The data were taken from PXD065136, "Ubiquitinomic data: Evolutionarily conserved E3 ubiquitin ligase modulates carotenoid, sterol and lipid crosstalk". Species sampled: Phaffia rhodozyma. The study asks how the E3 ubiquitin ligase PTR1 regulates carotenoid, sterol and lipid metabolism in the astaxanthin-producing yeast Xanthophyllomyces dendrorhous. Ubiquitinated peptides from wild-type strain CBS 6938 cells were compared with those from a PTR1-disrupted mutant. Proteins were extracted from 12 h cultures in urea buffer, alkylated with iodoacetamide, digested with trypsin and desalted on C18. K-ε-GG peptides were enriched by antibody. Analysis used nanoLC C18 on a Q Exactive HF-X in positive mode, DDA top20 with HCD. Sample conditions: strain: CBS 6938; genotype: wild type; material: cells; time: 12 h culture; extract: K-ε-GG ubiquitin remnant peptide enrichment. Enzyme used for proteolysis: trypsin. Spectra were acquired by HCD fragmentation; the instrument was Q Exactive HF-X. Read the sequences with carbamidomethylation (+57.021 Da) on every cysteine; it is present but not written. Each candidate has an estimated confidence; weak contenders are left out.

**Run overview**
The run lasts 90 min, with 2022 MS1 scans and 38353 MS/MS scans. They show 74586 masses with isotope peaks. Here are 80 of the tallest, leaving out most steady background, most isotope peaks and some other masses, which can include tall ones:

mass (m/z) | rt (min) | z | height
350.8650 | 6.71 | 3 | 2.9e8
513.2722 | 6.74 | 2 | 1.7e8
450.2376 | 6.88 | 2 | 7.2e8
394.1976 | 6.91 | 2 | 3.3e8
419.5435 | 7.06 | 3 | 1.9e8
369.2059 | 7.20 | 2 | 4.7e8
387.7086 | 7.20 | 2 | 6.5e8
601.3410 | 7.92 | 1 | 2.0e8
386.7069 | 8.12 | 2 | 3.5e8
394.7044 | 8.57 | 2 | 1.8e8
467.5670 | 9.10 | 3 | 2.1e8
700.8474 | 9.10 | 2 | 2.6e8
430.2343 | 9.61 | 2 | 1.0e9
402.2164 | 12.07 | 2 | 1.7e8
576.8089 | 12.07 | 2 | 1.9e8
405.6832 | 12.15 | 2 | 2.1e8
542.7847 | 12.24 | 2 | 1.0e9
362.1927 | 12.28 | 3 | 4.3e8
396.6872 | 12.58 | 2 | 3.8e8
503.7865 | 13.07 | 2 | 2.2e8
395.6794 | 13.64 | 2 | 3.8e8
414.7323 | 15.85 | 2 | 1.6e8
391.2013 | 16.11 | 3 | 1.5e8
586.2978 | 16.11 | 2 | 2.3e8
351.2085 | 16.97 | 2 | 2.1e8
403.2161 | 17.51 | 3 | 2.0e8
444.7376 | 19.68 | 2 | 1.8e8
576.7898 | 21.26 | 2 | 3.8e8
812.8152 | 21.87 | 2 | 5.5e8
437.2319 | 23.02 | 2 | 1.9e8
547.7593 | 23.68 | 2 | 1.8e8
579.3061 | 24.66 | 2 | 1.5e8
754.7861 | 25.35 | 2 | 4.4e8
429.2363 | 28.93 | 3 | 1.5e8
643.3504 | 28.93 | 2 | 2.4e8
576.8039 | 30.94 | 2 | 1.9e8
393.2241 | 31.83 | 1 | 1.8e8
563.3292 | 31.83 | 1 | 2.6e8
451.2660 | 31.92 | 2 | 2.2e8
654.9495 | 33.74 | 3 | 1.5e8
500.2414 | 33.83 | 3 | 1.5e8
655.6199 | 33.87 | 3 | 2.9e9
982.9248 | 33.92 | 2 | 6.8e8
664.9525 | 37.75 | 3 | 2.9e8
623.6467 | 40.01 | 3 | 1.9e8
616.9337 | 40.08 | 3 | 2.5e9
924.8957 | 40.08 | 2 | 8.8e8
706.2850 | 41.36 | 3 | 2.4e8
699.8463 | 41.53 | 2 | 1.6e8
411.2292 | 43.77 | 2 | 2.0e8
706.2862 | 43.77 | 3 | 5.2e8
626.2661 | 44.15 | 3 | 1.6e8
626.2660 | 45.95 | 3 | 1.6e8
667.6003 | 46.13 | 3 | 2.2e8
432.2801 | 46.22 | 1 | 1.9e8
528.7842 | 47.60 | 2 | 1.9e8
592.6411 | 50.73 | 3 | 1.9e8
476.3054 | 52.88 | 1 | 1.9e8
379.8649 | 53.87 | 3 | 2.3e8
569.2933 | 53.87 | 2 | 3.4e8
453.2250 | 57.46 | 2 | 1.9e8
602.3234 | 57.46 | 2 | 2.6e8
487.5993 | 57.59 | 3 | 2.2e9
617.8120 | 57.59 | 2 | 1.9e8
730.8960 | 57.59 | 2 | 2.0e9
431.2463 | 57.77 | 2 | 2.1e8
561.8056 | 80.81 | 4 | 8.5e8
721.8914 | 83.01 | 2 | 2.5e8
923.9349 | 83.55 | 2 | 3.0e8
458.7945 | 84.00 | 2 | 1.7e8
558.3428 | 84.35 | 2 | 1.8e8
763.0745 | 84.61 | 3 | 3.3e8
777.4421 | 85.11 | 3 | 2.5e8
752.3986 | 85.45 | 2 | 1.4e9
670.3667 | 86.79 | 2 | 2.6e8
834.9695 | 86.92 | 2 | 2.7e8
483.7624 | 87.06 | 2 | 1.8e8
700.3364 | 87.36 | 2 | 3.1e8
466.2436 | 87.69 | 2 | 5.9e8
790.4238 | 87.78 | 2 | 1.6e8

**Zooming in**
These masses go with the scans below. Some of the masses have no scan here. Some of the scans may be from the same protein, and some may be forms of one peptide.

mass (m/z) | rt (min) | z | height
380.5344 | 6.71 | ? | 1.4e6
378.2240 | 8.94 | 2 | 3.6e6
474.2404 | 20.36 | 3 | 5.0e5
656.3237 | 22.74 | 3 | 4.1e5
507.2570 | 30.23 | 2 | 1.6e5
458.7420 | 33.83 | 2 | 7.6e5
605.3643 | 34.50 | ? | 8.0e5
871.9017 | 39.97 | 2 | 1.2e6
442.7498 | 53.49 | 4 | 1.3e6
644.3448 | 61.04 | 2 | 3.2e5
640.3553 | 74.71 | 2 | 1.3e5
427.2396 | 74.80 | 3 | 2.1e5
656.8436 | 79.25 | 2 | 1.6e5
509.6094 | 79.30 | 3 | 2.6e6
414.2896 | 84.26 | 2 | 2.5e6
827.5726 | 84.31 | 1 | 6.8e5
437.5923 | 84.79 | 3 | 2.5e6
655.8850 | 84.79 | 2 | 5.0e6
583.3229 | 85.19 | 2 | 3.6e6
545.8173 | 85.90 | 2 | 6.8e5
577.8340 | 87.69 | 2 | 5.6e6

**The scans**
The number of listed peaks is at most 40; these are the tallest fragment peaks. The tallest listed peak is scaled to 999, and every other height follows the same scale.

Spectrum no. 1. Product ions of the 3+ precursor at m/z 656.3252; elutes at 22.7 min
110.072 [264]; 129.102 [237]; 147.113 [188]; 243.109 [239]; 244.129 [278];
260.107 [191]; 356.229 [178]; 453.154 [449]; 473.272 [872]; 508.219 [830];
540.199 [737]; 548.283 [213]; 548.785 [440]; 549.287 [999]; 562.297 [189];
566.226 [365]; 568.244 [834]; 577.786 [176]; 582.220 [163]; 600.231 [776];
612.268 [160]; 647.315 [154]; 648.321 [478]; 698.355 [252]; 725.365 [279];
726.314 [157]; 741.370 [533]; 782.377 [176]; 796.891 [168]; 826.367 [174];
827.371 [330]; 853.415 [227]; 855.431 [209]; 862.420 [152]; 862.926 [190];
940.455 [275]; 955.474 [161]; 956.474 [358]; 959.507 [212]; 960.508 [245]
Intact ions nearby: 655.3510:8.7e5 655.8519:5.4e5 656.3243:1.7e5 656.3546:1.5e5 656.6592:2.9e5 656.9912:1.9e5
Marked peaks:
* 147.113 = y1 +K
* 473.272 = y5
* 562.297 = y10 2+
* 648.321 = y12 2+ +GD
* 741.370 = y14 2+ +SV
* 862.420 = y16 2+ +NQ
* 244.129 = b3 +SGV
* 129.102 = y1-H2O
* 796.891 = y15-NH3 2+
* 853.415 = y16-H2O 2+
* 826.367 = b9-H2O
* 110.072 = Imm-H
* 862.926 = y16 2+ 13C
Proposed sequence: SGVNQSVGDGK(+114.04)VHDPSAAK, probability 90%
Protein: Ribonucleotide reductase small subunit (A0A0F7SFI9, Phaffia rhodozyma)

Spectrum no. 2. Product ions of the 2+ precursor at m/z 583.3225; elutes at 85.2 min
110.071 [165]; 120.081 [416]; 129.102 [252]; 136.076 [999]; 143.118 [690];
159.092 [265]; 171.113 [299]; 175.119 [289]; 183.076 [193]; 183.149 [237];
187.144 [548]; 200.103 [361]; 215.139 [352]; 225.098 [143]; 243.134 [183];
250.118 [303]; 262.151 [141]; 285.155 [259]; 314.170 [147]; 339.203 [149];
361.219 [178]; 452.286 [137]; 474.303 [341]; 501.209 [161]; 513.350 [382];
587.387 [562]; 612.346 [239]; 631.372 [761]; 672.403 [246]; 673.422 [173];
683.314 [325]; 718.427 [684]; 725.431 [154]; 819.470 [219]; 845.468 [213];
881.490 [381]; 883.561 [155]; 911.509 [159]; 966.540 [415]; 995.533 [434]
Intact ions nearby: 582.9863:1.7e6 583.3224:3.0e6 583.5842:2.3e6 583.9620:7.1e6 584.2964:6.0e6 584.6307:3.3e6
Marked peaks:
* 175.119 = y1 +R
* 262.151 = y2 +S
* 361.219 = y3 +V
* 474.303 = y4 +L
* 587.387 = y5 +L
* 718.427 = y6 +M
* 881.490 = y7 +Y
* 995.533 = y8 +N
* 171.113 = b2 +GI
* 285.155 = b3 +N
* 143.118 = a2
* 136.076 = Imm-Y
Proposed sequence: GINYMLLVSR, probability 99%
Protein: AP complex subunit sigma (A0A0F7SRD8, Phaffia rhodozyma)

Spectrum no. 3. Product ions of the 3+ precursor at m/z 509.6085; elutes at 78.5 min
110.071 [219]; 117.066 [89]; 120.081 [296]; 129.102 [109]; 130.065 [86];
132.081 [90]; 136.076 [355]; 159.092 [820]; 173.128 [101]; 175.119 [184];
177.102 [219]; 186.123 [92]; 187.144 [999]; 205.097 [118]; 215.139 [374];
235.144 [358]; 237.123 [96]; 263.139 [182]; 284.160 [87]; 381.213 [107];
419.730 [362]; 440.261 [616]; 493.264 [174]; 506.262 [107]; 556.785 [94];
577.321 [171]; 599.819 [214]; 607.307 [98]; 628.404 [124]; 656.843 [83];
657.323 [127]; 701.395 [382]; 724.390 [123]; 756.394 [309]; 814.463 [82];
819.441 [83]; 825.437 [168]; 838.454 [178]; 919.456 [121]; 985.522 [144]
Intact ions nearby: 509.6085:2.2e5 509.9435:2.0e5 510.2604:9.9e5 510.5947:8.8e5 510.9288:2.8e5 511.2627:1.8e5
Marked peaks:
* 175.119 = y1 +R
* 440.261 = y4 +PPA
* 577.321 = y5 +H
* 724.390 = y6 +F
* 825.437 = y7 +T
* 506.262 = y8 2+ +W
* 556.785 = y9 2+ +T
* 607.307 = y10 2+ +T
* 656.843 = y11 2+ +V
* 215.139 = b2 +TL
* 187.144 = a2
* 110.071 = Imm-H
* 120.081 = Imm-F
* 159.092 = Imm-W
Proposed sequence: TLVTTWTFHPPAR, probability 99%
Protein: Oligoketide cyclase/lipid transport protein (A0A0F7SNI0, Phaffia rhodozyma)
Looks chimeric with: VYVFEFSK (2+, m/z 509.77): b2 263.139, y3 381.213, y5 657.323, y6 756.394, y7 919.456

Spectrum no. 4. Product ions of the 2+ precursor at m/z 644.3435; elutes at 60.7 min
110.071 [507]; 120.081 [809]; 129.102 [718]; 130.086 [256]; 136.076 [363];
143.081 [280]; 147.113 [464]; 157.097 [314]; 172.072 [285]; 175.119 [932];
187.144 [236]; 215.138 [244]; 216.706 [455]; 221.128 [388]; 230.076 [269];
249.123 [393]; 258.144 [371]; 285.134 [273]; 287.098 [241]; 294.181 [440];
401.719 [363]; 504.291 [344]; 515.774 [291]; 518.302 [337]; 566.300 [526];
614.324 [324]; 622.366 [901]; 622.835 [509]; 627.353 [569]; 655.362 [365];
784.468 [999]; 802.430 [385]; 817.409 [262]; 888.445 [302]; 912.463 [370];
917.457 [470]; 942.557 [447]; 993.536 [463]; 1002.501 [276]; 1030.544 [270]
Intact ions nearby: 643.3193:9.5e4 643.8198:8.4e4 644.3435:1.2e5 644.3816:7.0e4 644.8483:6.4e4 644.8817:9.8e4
Marked peaks: no assignments
Proposed sequence: unidentified

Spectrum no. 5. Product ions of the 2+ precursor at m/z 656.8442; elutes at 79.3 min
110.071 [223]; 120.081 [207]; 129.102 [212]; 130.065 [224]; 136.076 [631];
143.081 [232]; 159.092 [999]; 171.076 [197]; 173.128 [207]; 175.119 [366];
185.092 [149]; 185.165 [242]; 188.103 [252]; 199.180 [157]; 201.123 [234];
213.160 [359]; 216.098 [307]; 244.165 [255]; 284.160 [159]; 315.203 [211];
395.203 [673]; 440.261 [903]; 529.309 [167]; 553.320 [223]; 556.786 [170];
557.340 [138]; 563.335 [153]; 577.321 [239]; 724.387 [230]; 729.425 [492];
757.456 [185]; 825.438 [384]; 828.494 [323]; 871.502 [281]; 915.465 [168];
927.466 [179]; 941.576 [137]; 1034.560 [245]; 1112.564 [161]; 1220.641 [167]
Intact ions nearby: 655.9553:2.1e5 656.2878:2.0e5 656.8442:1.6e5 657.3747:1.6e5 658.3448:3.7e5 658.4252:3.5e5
Relative to scan 3, this peptide measures about 214.13 Da lighter. Recurring here: scan 3's y1, y4, y5, y6, y7 and y9 2+.
Marked peaks:
* 175.119 = y1 +R
* 440.261 = y4 +PPA
* 577.321 = y5 +H
* 724.387 = y6 +F
* 825.438 = y7 +T
* 1112.564 = y9 +TW
* 556.786 = y9 2+
* 201.123 = b2 +VT
* 284.160 = b3-H2O
* 173.128 = a2
* 110.071 = Imm-H
* 120.081 = Imm-F
* 159.092 = Imm-W
Proposed sequence: VTTWTFHPPAR, probability 99%
Protein: Oligoketide cyclase/lipid transport protein (A0A0F7SNI0, Phaffia rhodozyma)

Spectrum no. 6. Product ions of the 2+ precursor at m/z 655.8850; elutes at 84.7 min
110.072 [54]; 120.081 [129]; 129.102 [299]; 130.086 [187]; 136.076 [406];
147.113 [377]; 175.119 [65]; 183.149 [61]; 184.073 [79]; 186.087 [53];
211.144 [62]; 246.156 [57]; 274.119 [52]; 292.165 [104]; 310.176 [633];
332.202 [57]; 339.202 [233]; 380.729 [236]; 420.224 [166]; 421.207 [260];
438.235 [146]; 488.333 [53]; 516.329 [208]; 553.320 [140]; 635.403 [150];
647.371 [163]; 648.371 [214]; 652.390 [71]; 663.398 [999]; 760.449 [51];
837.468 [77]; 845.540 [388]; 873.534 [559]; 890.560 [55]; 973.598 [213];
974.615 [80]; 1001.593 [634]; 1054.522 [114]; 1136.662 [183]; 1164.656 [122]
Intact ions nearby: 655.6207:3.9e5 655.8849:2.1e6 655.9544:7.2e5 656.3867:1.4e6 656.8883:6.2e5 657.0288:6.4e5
Marked peaks:
* 147.113 = y1 +K
* 310.176 = y2 +Y
* 438.235 = y3 +Q
* 648.371 = y5 +PI
* 516.329 = b4
* 663.398 = b5 +F
* 332.202 = b5 2+
* 760.449 = b6 +P
* 380.729 = b6 2+
* 873.534 = b7 +I
* 1001.593 = b8 +Q
* 1164.656 = b9 +Y
* 129.102 = y1-H2O
* 130.086 = y1-NH3
* 292.165 = y2-H2O
* 420.224 = y3-H2O
* 421.207 = y3-NH3
* 488.333 = a4
* 635.403 = a5
* 845.540 = a7
* 973.598 = a8
* 1136.662 = a9
* 647.371 = parent-NH3 2+
* 183.149 = int PI-CO
* 211.144 = int PI
* 339.202 = int PIQ
* 120.081 = Imm-F
* 136.076 = Imm-Y
Proposed sequence: RFVLFPIQYK, probability 99%
Protein: Ribonucleotide reductase small subunit (A0A0F7SFI9, Phaffia rhodozyma)
Looks chimeric with: GGAGSGGGSCYGCGQVGHLAR (3+, m/z 655.62): y1 175.119, b3 186.087, y2 246.156, y5 553.320, y6 652.390, y8 837.468, y10 1054.522

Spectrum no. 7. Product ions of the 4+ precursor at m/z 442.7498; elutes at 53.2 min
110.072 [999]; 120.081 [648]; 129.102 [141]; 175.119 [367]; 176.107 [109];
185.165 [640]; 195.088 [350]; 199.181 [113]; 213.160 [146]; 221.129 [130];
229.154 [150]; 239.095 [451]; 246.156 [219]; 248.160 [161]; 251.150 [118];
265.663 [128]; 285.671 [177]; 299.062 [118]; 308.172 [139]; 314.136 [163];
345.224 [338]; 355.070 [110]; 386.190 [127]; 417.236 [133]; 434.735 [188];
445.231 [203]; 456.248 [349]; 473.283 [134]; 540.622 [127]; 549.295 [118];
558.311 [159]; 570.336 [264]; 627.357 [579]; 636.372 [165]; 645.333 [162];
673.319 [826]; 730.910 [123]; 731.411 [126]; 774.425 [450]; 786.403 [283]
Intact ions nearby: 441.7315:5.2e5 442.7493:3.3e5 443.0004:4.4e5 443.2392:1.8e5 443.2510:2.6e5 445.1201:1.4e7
Marked peaks:
* 175.119 = y1 +R
* 246.156 = y2 +A
* 345.224 = y3 +V
* 473.283 = y4 +Q
* 570.336 = y5 +P
* 285.671 = y5 2+
* 627.357 = y6 +G
* 774.425 = y7 +F
* 456.248 = y8 2+ +H
* 549.295 = y10 2+ +SV
* 730.910 = y13 2+ +HII
* 308.172 = b3 +LGH
* 445.231 = b4 +H
* 558.311 = b5 +I
* 417.236 = a4
* 195.088 = int GH
* 251.150 = int HI
* 110.072 = Imm-H
* 120.081 = Imm-F
* 731.411 = y13 2+ 13C
Proposed sequence: LGHHIISVHFGPQVAR, probability 99%
Protein: DNA-directed RNA polymerase III subunit RPC3 (A0A0F7SUK5, Phaffia rhodozyma)

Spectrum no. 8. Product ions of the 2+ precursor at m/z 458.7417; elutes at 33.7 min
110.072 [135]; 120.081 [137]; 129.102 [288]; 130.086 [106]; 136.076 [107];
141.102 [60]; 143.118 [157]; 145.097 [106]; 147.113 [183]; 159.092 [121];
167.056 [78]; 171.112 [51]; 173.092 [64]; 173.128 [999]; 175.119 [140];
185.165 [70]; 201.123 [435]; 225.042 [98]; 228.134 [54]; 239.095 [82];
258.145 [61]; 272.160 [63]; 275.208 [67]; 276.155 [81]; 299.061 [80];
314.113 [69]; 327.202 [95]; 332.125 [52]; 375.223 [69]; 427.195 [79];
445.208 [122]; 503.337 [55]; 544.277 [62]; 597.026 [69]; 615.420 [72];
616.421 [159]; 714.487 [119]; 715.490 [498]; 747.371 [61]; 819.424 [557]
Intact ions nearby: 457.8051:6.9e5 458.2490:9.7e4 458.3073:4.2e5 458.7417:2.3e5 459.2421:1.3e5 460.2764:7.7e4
Marked peaks: no assignments
Proposed sequence: no peptide assigned

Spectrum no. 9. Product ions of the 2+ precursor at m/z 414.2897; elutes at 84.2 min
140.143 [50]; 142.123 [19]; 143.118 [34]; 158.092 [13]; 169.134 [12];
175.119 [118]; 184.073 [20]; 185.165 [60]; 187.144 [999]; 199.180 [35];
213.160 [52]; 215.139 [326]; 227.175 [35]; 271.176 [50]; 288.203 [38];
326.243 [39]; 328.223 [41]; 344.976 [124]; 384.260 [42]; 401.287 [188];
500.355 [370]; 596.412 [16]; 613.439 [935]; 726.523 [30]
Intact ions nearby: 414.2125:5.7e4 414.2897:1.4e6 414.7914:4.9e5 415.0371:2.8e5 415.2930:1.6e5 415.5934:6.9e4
Marked peaks:
* 175.119 = y1 +R
* 288.203 = y2 +L
* 401.287 = y3 +L
* 500.355 = y4 +V
* 613.439 = y5 +L
* 726.523 = y6 +L
* 215.139 = b2 +TL
* 328.223 = b3 +L
* 158.092 = y1-NH3
* 271.176 = y2-NH3
* 384.260 = y3-NH3
* 596.412 = y5-NH3
* 187.144 = a2
* 185.165 = int LV-CO
* 199.180 = int LL-CO
* 213.160 = int LV
* 227.175 = int LL
* 326.243 = int LLV
Proposed sequence: TLLVLLR, probability 99%
Protein: DNA-directed RNA polymerase III subunit RPC3 (A0A0F7SUK5, Phaffia rhodozyma)

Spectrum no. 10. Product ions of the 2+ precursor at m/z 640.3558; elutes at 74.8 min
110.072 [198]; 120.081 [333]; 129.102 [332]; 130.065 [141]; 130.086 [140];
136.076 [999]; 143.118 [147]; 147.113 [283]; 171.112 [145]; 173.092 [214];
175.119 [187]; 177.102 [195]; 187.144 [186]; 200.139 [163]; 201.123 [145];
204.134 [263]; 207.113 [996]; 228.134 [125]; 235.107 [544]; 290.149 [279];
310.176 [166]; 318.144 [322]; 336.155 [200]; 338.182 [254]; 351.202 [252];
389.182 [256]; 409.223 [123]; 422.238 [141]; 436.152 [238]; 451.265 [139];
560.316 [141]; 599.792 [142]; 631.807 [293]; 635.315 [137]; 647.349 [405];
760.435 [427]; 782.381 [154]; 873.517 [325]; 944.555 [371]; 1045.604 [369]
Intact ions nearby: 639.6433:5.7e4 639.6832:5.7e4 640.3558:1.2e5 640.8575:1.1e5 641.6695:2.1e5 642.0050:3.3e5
Marked peaks:
* 147.113 = y1 +K
* 310.176 = y2 +Y
* 560.316 = y4 +HL
* 647.349 = y5 +S
* 760.435 = y6 +I
* 873.517 = y7 +L
* 944.555 = y8 +A
* 1045.604 = y9 +T
* 235.107 = b2 +AY
* 336.155 = b3 +T
* 129.102 = y1-H2O
* 130.086 = y1-NH3
* 318.144 = b3-H2O
* 389.182 = b4-H2O
* 207.113 = a2
* 173.092 = int TA
* 201.123 = int IS
* 338.182 = int ISH
* 451.265 = int LISH
* 110.072 = Imm-H
* 136.076 = Imm-Y
Proposed sequence: AYTALISHLYK, probability 99%
Protein: DNA-directed RNA polymerase III subunit RPC3 (A0A0F7SUK5, Phaffia rhodozyma)

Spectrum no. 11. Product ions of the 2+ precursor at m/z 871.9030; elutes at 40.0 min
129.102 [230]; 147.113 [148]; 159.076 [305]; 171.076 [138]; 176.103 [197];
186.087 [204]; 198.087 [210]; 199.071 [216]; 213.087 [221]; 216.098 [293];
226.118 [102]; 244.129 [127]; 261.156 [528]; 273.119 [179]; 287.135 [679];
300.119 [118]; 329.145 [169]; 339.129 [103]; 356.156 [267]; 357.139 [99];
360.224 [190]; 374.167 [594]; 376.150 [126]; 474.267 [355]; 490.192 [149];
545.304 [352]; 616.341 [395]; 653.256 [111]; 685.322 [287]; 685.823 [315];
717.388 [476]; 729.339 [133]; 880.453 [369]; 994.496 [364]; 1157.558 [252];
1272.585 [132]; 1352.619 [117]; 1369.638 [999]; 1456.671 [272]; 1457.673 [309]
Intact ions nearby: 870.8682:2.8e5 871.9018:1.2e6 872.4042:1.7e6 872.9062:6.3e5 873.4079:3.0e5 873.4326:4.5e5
Marked peaks:
* 147.113 = y1 +K
* 261.156 = y2 +N
* 360.224 = y3 +V
* 474.267 = y4 +N
* 545.304 = y5 +A
* 616.341 = y6 +A
* 717.388 = y7 +T
* 880.453 = y8 +Y
* 994.496 = y9 +N
* 1157.558 = y10 +Y
* 1272.585 = y11 +D
* 1369.638 = y12 +P
* 685.322 = y12 2+
* 1456.671 = y13 +S
* 159.076 = b2 +TG
* 287.135 = b3 +Q
* 374.167 = b4 +S
* 129.102 = y1-H2O
* 244.129 = y2-NH3
* 1352.619 = y12-NH3
* 356.156 = b4-H2O
* 357.139 = b4-NH3
* 186.087 = int GQ
* 198.087 = int QS-H2O
* 213.087 = int PD
* 216.098 = int QS
* 273.119 = int GQS
* 300.119 = int SPD
* 376.150 = int PDY
* 490.192 = int PDYN
* 653.256 = int PDYNY
* 685.823 = y12 2+ 13C
* 1457.673 = y13 13C
Proposed sequence: TGQSPDYNYTAANVNK, probability 99%
Protein: Cytochrome c (A0A0F7SM84, Phaffia rhodozyma)

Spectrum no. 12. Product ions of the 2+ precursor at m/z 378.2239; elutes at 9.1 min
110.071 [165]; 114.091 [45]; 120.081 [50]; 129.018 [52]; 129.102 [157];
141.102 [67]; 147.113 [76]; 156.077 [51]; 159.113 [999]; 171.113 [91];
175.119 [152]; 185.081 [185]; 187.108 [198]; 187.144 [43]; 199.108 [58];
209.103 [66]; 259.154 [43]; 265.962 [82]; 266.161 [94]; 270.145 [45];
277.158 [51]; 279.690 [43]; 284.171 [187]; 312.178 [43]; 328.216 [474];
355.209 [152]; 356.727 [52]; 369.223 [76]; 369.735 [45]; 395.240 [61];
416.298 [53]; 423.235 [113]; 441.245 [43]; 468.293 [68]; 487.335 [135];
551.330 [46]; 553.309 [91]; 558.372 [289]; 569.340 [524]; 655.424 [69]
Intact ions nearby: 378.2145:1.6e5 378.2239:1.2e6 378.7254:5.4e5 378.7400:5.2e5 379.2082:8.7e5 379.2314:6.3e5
Marked peaks:
* 175.119 = y1 +R
* 369.223 = y3 +PP
* 468.293 = y4 +V
* 270.145 = b3-H2O
Proposed sequence: LSSVPPR, probability 65%
Protein: DNA-directed RNA polymerase III subunit RPC3 (A0A0F7SUK5, Phaffia rhodozyma), if the peptide is right
Looks chimeric with: TPAALKR (2+, m/z 378.74): b2 199.108, y3 416.298, y4 487.335, y5 558.372, y6 655.424

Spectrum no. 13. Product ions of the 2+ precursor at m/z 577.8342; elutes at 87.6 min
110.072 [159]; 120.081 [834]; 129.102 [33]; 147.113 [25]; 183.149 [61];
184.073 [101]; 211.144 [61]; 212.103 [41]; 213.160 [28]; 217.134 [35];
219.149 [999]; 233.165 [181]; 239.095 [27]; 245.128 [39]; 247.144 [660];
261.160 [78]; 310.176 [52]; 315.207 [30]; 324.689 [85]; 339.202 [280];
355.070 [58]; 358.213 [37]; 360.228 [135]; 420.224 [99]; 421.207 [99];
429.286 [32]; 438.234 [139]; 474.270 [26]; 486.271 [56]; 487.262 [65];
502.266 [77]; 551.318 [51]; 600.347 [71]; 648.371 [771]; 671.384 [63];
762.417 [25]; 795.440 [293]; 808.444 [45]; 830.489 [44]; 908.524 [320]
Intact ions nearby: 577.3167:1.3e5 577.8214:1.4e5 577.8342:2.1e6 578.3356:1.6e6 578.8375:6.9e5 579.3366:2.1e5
Relative to scan 6, this peptide measures about 156.10 Da lighter. The peaks in common include that scan's y1, y2, y3 and y5. Shifted by that mass: scan 6's b4 to 360.228 (b3 here).
Marked peaks:
* 147.113 = y1 +K
* 310.176 = y2 +Y
* 438.234 = y3 +Q
* 551.318 = y4 +I
* 648.371 = y5 +P
* 324.689 = y5 2+
* 795.440 = y6 +F
* 908.524 = y7 +L
* 247.144 = b2 +FV
* 360.228 = b3 +L
* 129.102 = y1-H2O
* 420.224 = y3-H2O
* 421.207 = y3-NH3
* 219.149 = a2
* 183.149 = int PI-CO
* 211.144 = int PI
* 213.160 = int VL
* 217.134 = int FP-CO
* 233.165 = int LF-CO
* 245.128 = int FP
* 261.160 = int LF
* 339.202 = int PIQ
* 358.213 = int LFP
* 486.271 = int FPIQ
* 502.266 = int PIQY
* 120.081 = Imm-F
Proposed sequence: FVLFPIQYK, probability 99%
Protein: Ribonucleotide reductase small subunit (A0A0F7SFI9, Phaffia rhodozyma)

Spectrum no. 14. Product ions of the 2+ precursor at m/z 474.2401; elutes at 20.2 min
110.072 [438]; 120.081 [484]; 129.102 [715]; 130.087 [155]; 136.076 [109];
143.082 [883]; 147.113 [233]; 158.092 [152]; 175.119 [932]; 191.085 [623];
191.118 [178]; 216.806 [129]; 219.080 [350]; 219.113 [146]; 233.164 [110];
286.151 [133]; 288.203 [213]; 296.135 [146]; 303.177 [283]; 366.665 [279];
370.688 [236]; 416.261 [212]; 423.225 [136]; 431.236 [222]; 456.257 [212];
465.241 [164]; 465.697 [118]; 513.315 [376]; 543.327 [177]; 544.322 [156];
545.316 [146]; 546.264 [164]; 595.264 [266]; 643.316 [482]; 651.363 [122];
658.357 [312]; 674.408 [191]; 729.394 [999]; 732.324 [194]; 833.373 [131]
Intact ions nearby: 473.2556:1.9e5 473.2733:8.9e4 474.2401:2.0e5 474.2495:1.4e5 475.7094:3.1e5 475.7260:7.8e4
Marked peaks:
* 175.119 = y1 +R
* 303.177 = y2 +Q
* 416.261 = y3 +I
* 544.322 = y4 +Q
* 658.357 = y5 +N
* 729.394 = y6 +A
* 219.080 = b2 +SM
* 158.092 = y1-NH3
* 286.151 = y2-NH3
* 191.085 = a2
Proposed sequence: SMANQIQR, probability 99%
Protein: DNA-directed RNA polymerase III subunit RPC3 (A0A0F7SUK5, Phaffia rhodozyma)

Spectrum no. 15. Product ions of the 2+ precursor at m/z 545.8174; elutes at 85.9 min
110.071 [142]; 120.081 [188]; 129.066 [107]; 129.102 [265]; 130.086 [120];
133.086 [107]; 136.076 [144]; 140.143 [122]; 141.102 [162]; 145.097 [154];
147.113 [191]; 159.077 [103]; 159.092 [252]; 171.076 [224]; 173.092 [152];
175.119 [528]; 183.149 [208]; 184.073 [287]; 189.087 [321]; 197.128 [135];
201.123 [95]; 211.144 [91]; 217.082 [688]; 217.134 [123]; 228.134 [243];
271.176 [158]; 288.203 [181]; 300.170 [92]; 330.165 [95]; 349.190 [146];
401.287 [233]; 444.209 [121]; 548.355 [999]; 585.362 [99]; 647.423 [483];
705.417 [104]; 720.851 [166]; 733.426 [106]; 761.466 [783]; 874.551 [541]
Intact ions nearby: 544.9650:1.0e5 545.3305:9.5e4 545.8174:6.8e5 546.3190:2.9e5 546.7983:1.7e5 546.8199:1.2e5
Marked peaks:
* 175.119 = y1 +R
* 288.203 = y2 +L
* 401.287 = y3 +I
* 548.355 = y4 +F
* 647.423 = y5 +V
* 761.466 = y6 +N
* 874.551 = y7 +L
* 217.082 = b2 +TD
* 330.165 = b3 +L
* 444.209 = b4 +N
* 271.176 = y2-NH3
* 189.087 = a2
* 228.134 = int LN
* 120.081 = Imm-F
Proposed sequence: TDLNVFILR, probability 99%
Protein: DNA-directed RNA polymerase III subunit RPC3 (A0A0F7SUK5, Phaffia rhodozyma)

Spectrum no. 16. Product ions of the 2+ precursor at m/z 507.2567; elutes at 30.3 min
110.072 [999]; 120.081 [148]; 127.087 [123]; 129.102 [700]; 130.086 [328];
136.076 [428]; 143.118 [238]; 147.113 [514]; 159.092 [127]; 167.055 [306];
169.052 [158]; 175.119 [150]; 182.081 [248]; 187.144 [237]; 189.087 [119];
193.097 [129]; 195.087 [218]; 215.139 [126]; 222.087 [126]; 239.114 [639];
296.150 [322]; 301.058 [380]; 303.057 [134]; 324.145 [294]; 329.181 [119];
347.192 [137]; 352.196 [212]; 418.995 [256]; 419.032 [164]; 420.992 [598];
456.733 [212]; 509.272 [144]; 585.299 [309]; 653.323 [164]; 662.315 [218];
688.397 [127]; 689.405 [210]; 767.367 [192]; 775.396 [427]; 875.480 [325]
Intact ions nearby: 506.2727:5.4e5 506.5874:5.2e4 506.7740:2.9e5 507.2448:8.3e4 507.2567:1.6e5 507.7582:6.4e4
Marked peaks:
* 147.113 = y1 +K
* 347.192 = y3 +AE
* 662.315 = y5 +WE
* 775.396 = y6 +L
* 456.733 = y7 2+ +H
* 239.114 = b2 +TH
* 352.196 = b3 +L
* 129.102 = y1-H2O
* 130.086 = y1-NH3
* 329.181 = y3-H2O
* 110.072 = Imm-H
* 159.092 = Imm-W
Proposed sequence: THLWEAEK, probability 90%
Protein: Carbon-nitrogen hydrolase (A0A0F7SUD4, Phaffia rhodozyma)

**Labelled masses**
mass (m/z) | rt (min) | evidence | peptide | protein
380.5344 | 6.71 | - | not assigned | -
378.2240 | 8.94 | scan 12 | LSSVPPR (uncertain) | DNA-directed RNA polymerase III subunit RPC3 (A0A0F7SUK5), if the peptide is right
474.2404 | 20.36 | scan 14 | SMANQIQR | DNA-directed RNA polymerase III subunit RPC3 (A0A0F7SUK5)
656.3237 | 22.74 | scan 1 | SGVNQSVGDGK(+114.04)VHDPSAAK | Ribonucleotide reductase small subunit (A0A0F7SFI9)
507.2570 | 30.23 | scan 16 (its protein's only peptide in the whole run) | THLWEAEK | Carbon-nitrogen hydrolase (A0A0F7SUD4) (rests on one peptide)
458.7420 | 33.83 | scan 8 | not assigned | -
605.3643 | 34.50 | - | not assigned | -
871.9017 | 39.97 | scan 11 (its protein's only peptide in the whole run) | TGQSPDYNYTAANVNK | Cytochrome c (A0A0F7SM84) (rests on one peptide)
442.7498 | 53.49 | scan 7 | LGHHIISVHFGPQVAR | DNA-directed RNA polymerase III subunit RPC3 (A0A0F7SUK5)
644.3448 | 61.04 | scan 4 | not assigned | -
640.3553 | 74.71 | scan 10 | AYTALISHLYK | DNA-directed RNA polymerase III subunit RPC3 (A0A0F7SUK5)
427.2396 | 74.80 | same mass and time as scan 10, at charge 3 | AYTALISHLYK | DNA-directed RNA polymerase III subunit RPC3 (A0A0F7SUK5)
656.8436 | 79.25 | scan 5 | VTTWTFHPPAR | Oligoketide cyclase/lipid transport protein (A0A0F7SNI0)
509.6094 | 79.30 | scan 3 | TLVTTWTFHPPAR | Oligoketide cyclase/lipid transport protein (A0A0F7SNI0)
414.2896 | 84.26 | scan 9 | TLLVLLR | DNA-directed RNA polymerase III subunit RPC3 (A0A0F7SUK5)
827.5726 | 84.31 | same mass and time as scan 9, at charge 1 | TLLVLLR | DNA-directed RNA polymerase III subunit RPC3 (A0A0F7SUK5)
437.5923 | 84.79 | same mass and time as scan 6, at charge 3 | RFVLFPIQYK | Ribonucleotide reductase small subunit (A0A0F7SFI9)
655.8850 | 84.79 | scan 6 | RFVLFPIQYK | Ribonucleotide reductase small subunit (A0A0F7SFI9)
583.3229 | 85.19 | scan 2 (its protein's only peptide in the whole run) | GINYMLLVSR | AP complex subunit sigma (A0A0F7SRD8) (rests on one peptide)
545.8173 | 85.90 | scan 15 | TDLNVFILR | DNA-directed RNA polymerase III subunit RPC3 (A0A0F7SUK5)
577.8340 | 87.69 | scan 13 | FVLFPIQYK | Ribonucleotide reductase small subunit (A0A0F7SFI9)

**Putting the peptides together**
- Scans 1, 6 and 13: 3 peptides of Ribonucleotide reductase small subunit (A0A0F7SFI9, Phaffia rhodozyma). These scans cover residues 61-70 and 355-373 of its 381 residues.
- Scans 3 and 5: 2 peptides of Oligoketide cyclase/lipid transport protein (A0A0F7SNI0, Phaffia rhodozyma). These scans cover residues 145-157 of its 221 residues.
- Scans 7, 9, 10, 14 and 15: 5 peptides of DNA-directed RNA polymerase III subunit RPC3 (A0A0F7SUK5, Phaffia rhodozyma). These scans cover residues 9-24, 269-275, 589-607 and 660-668 of its 684 residues. Scan 12 may belong here too.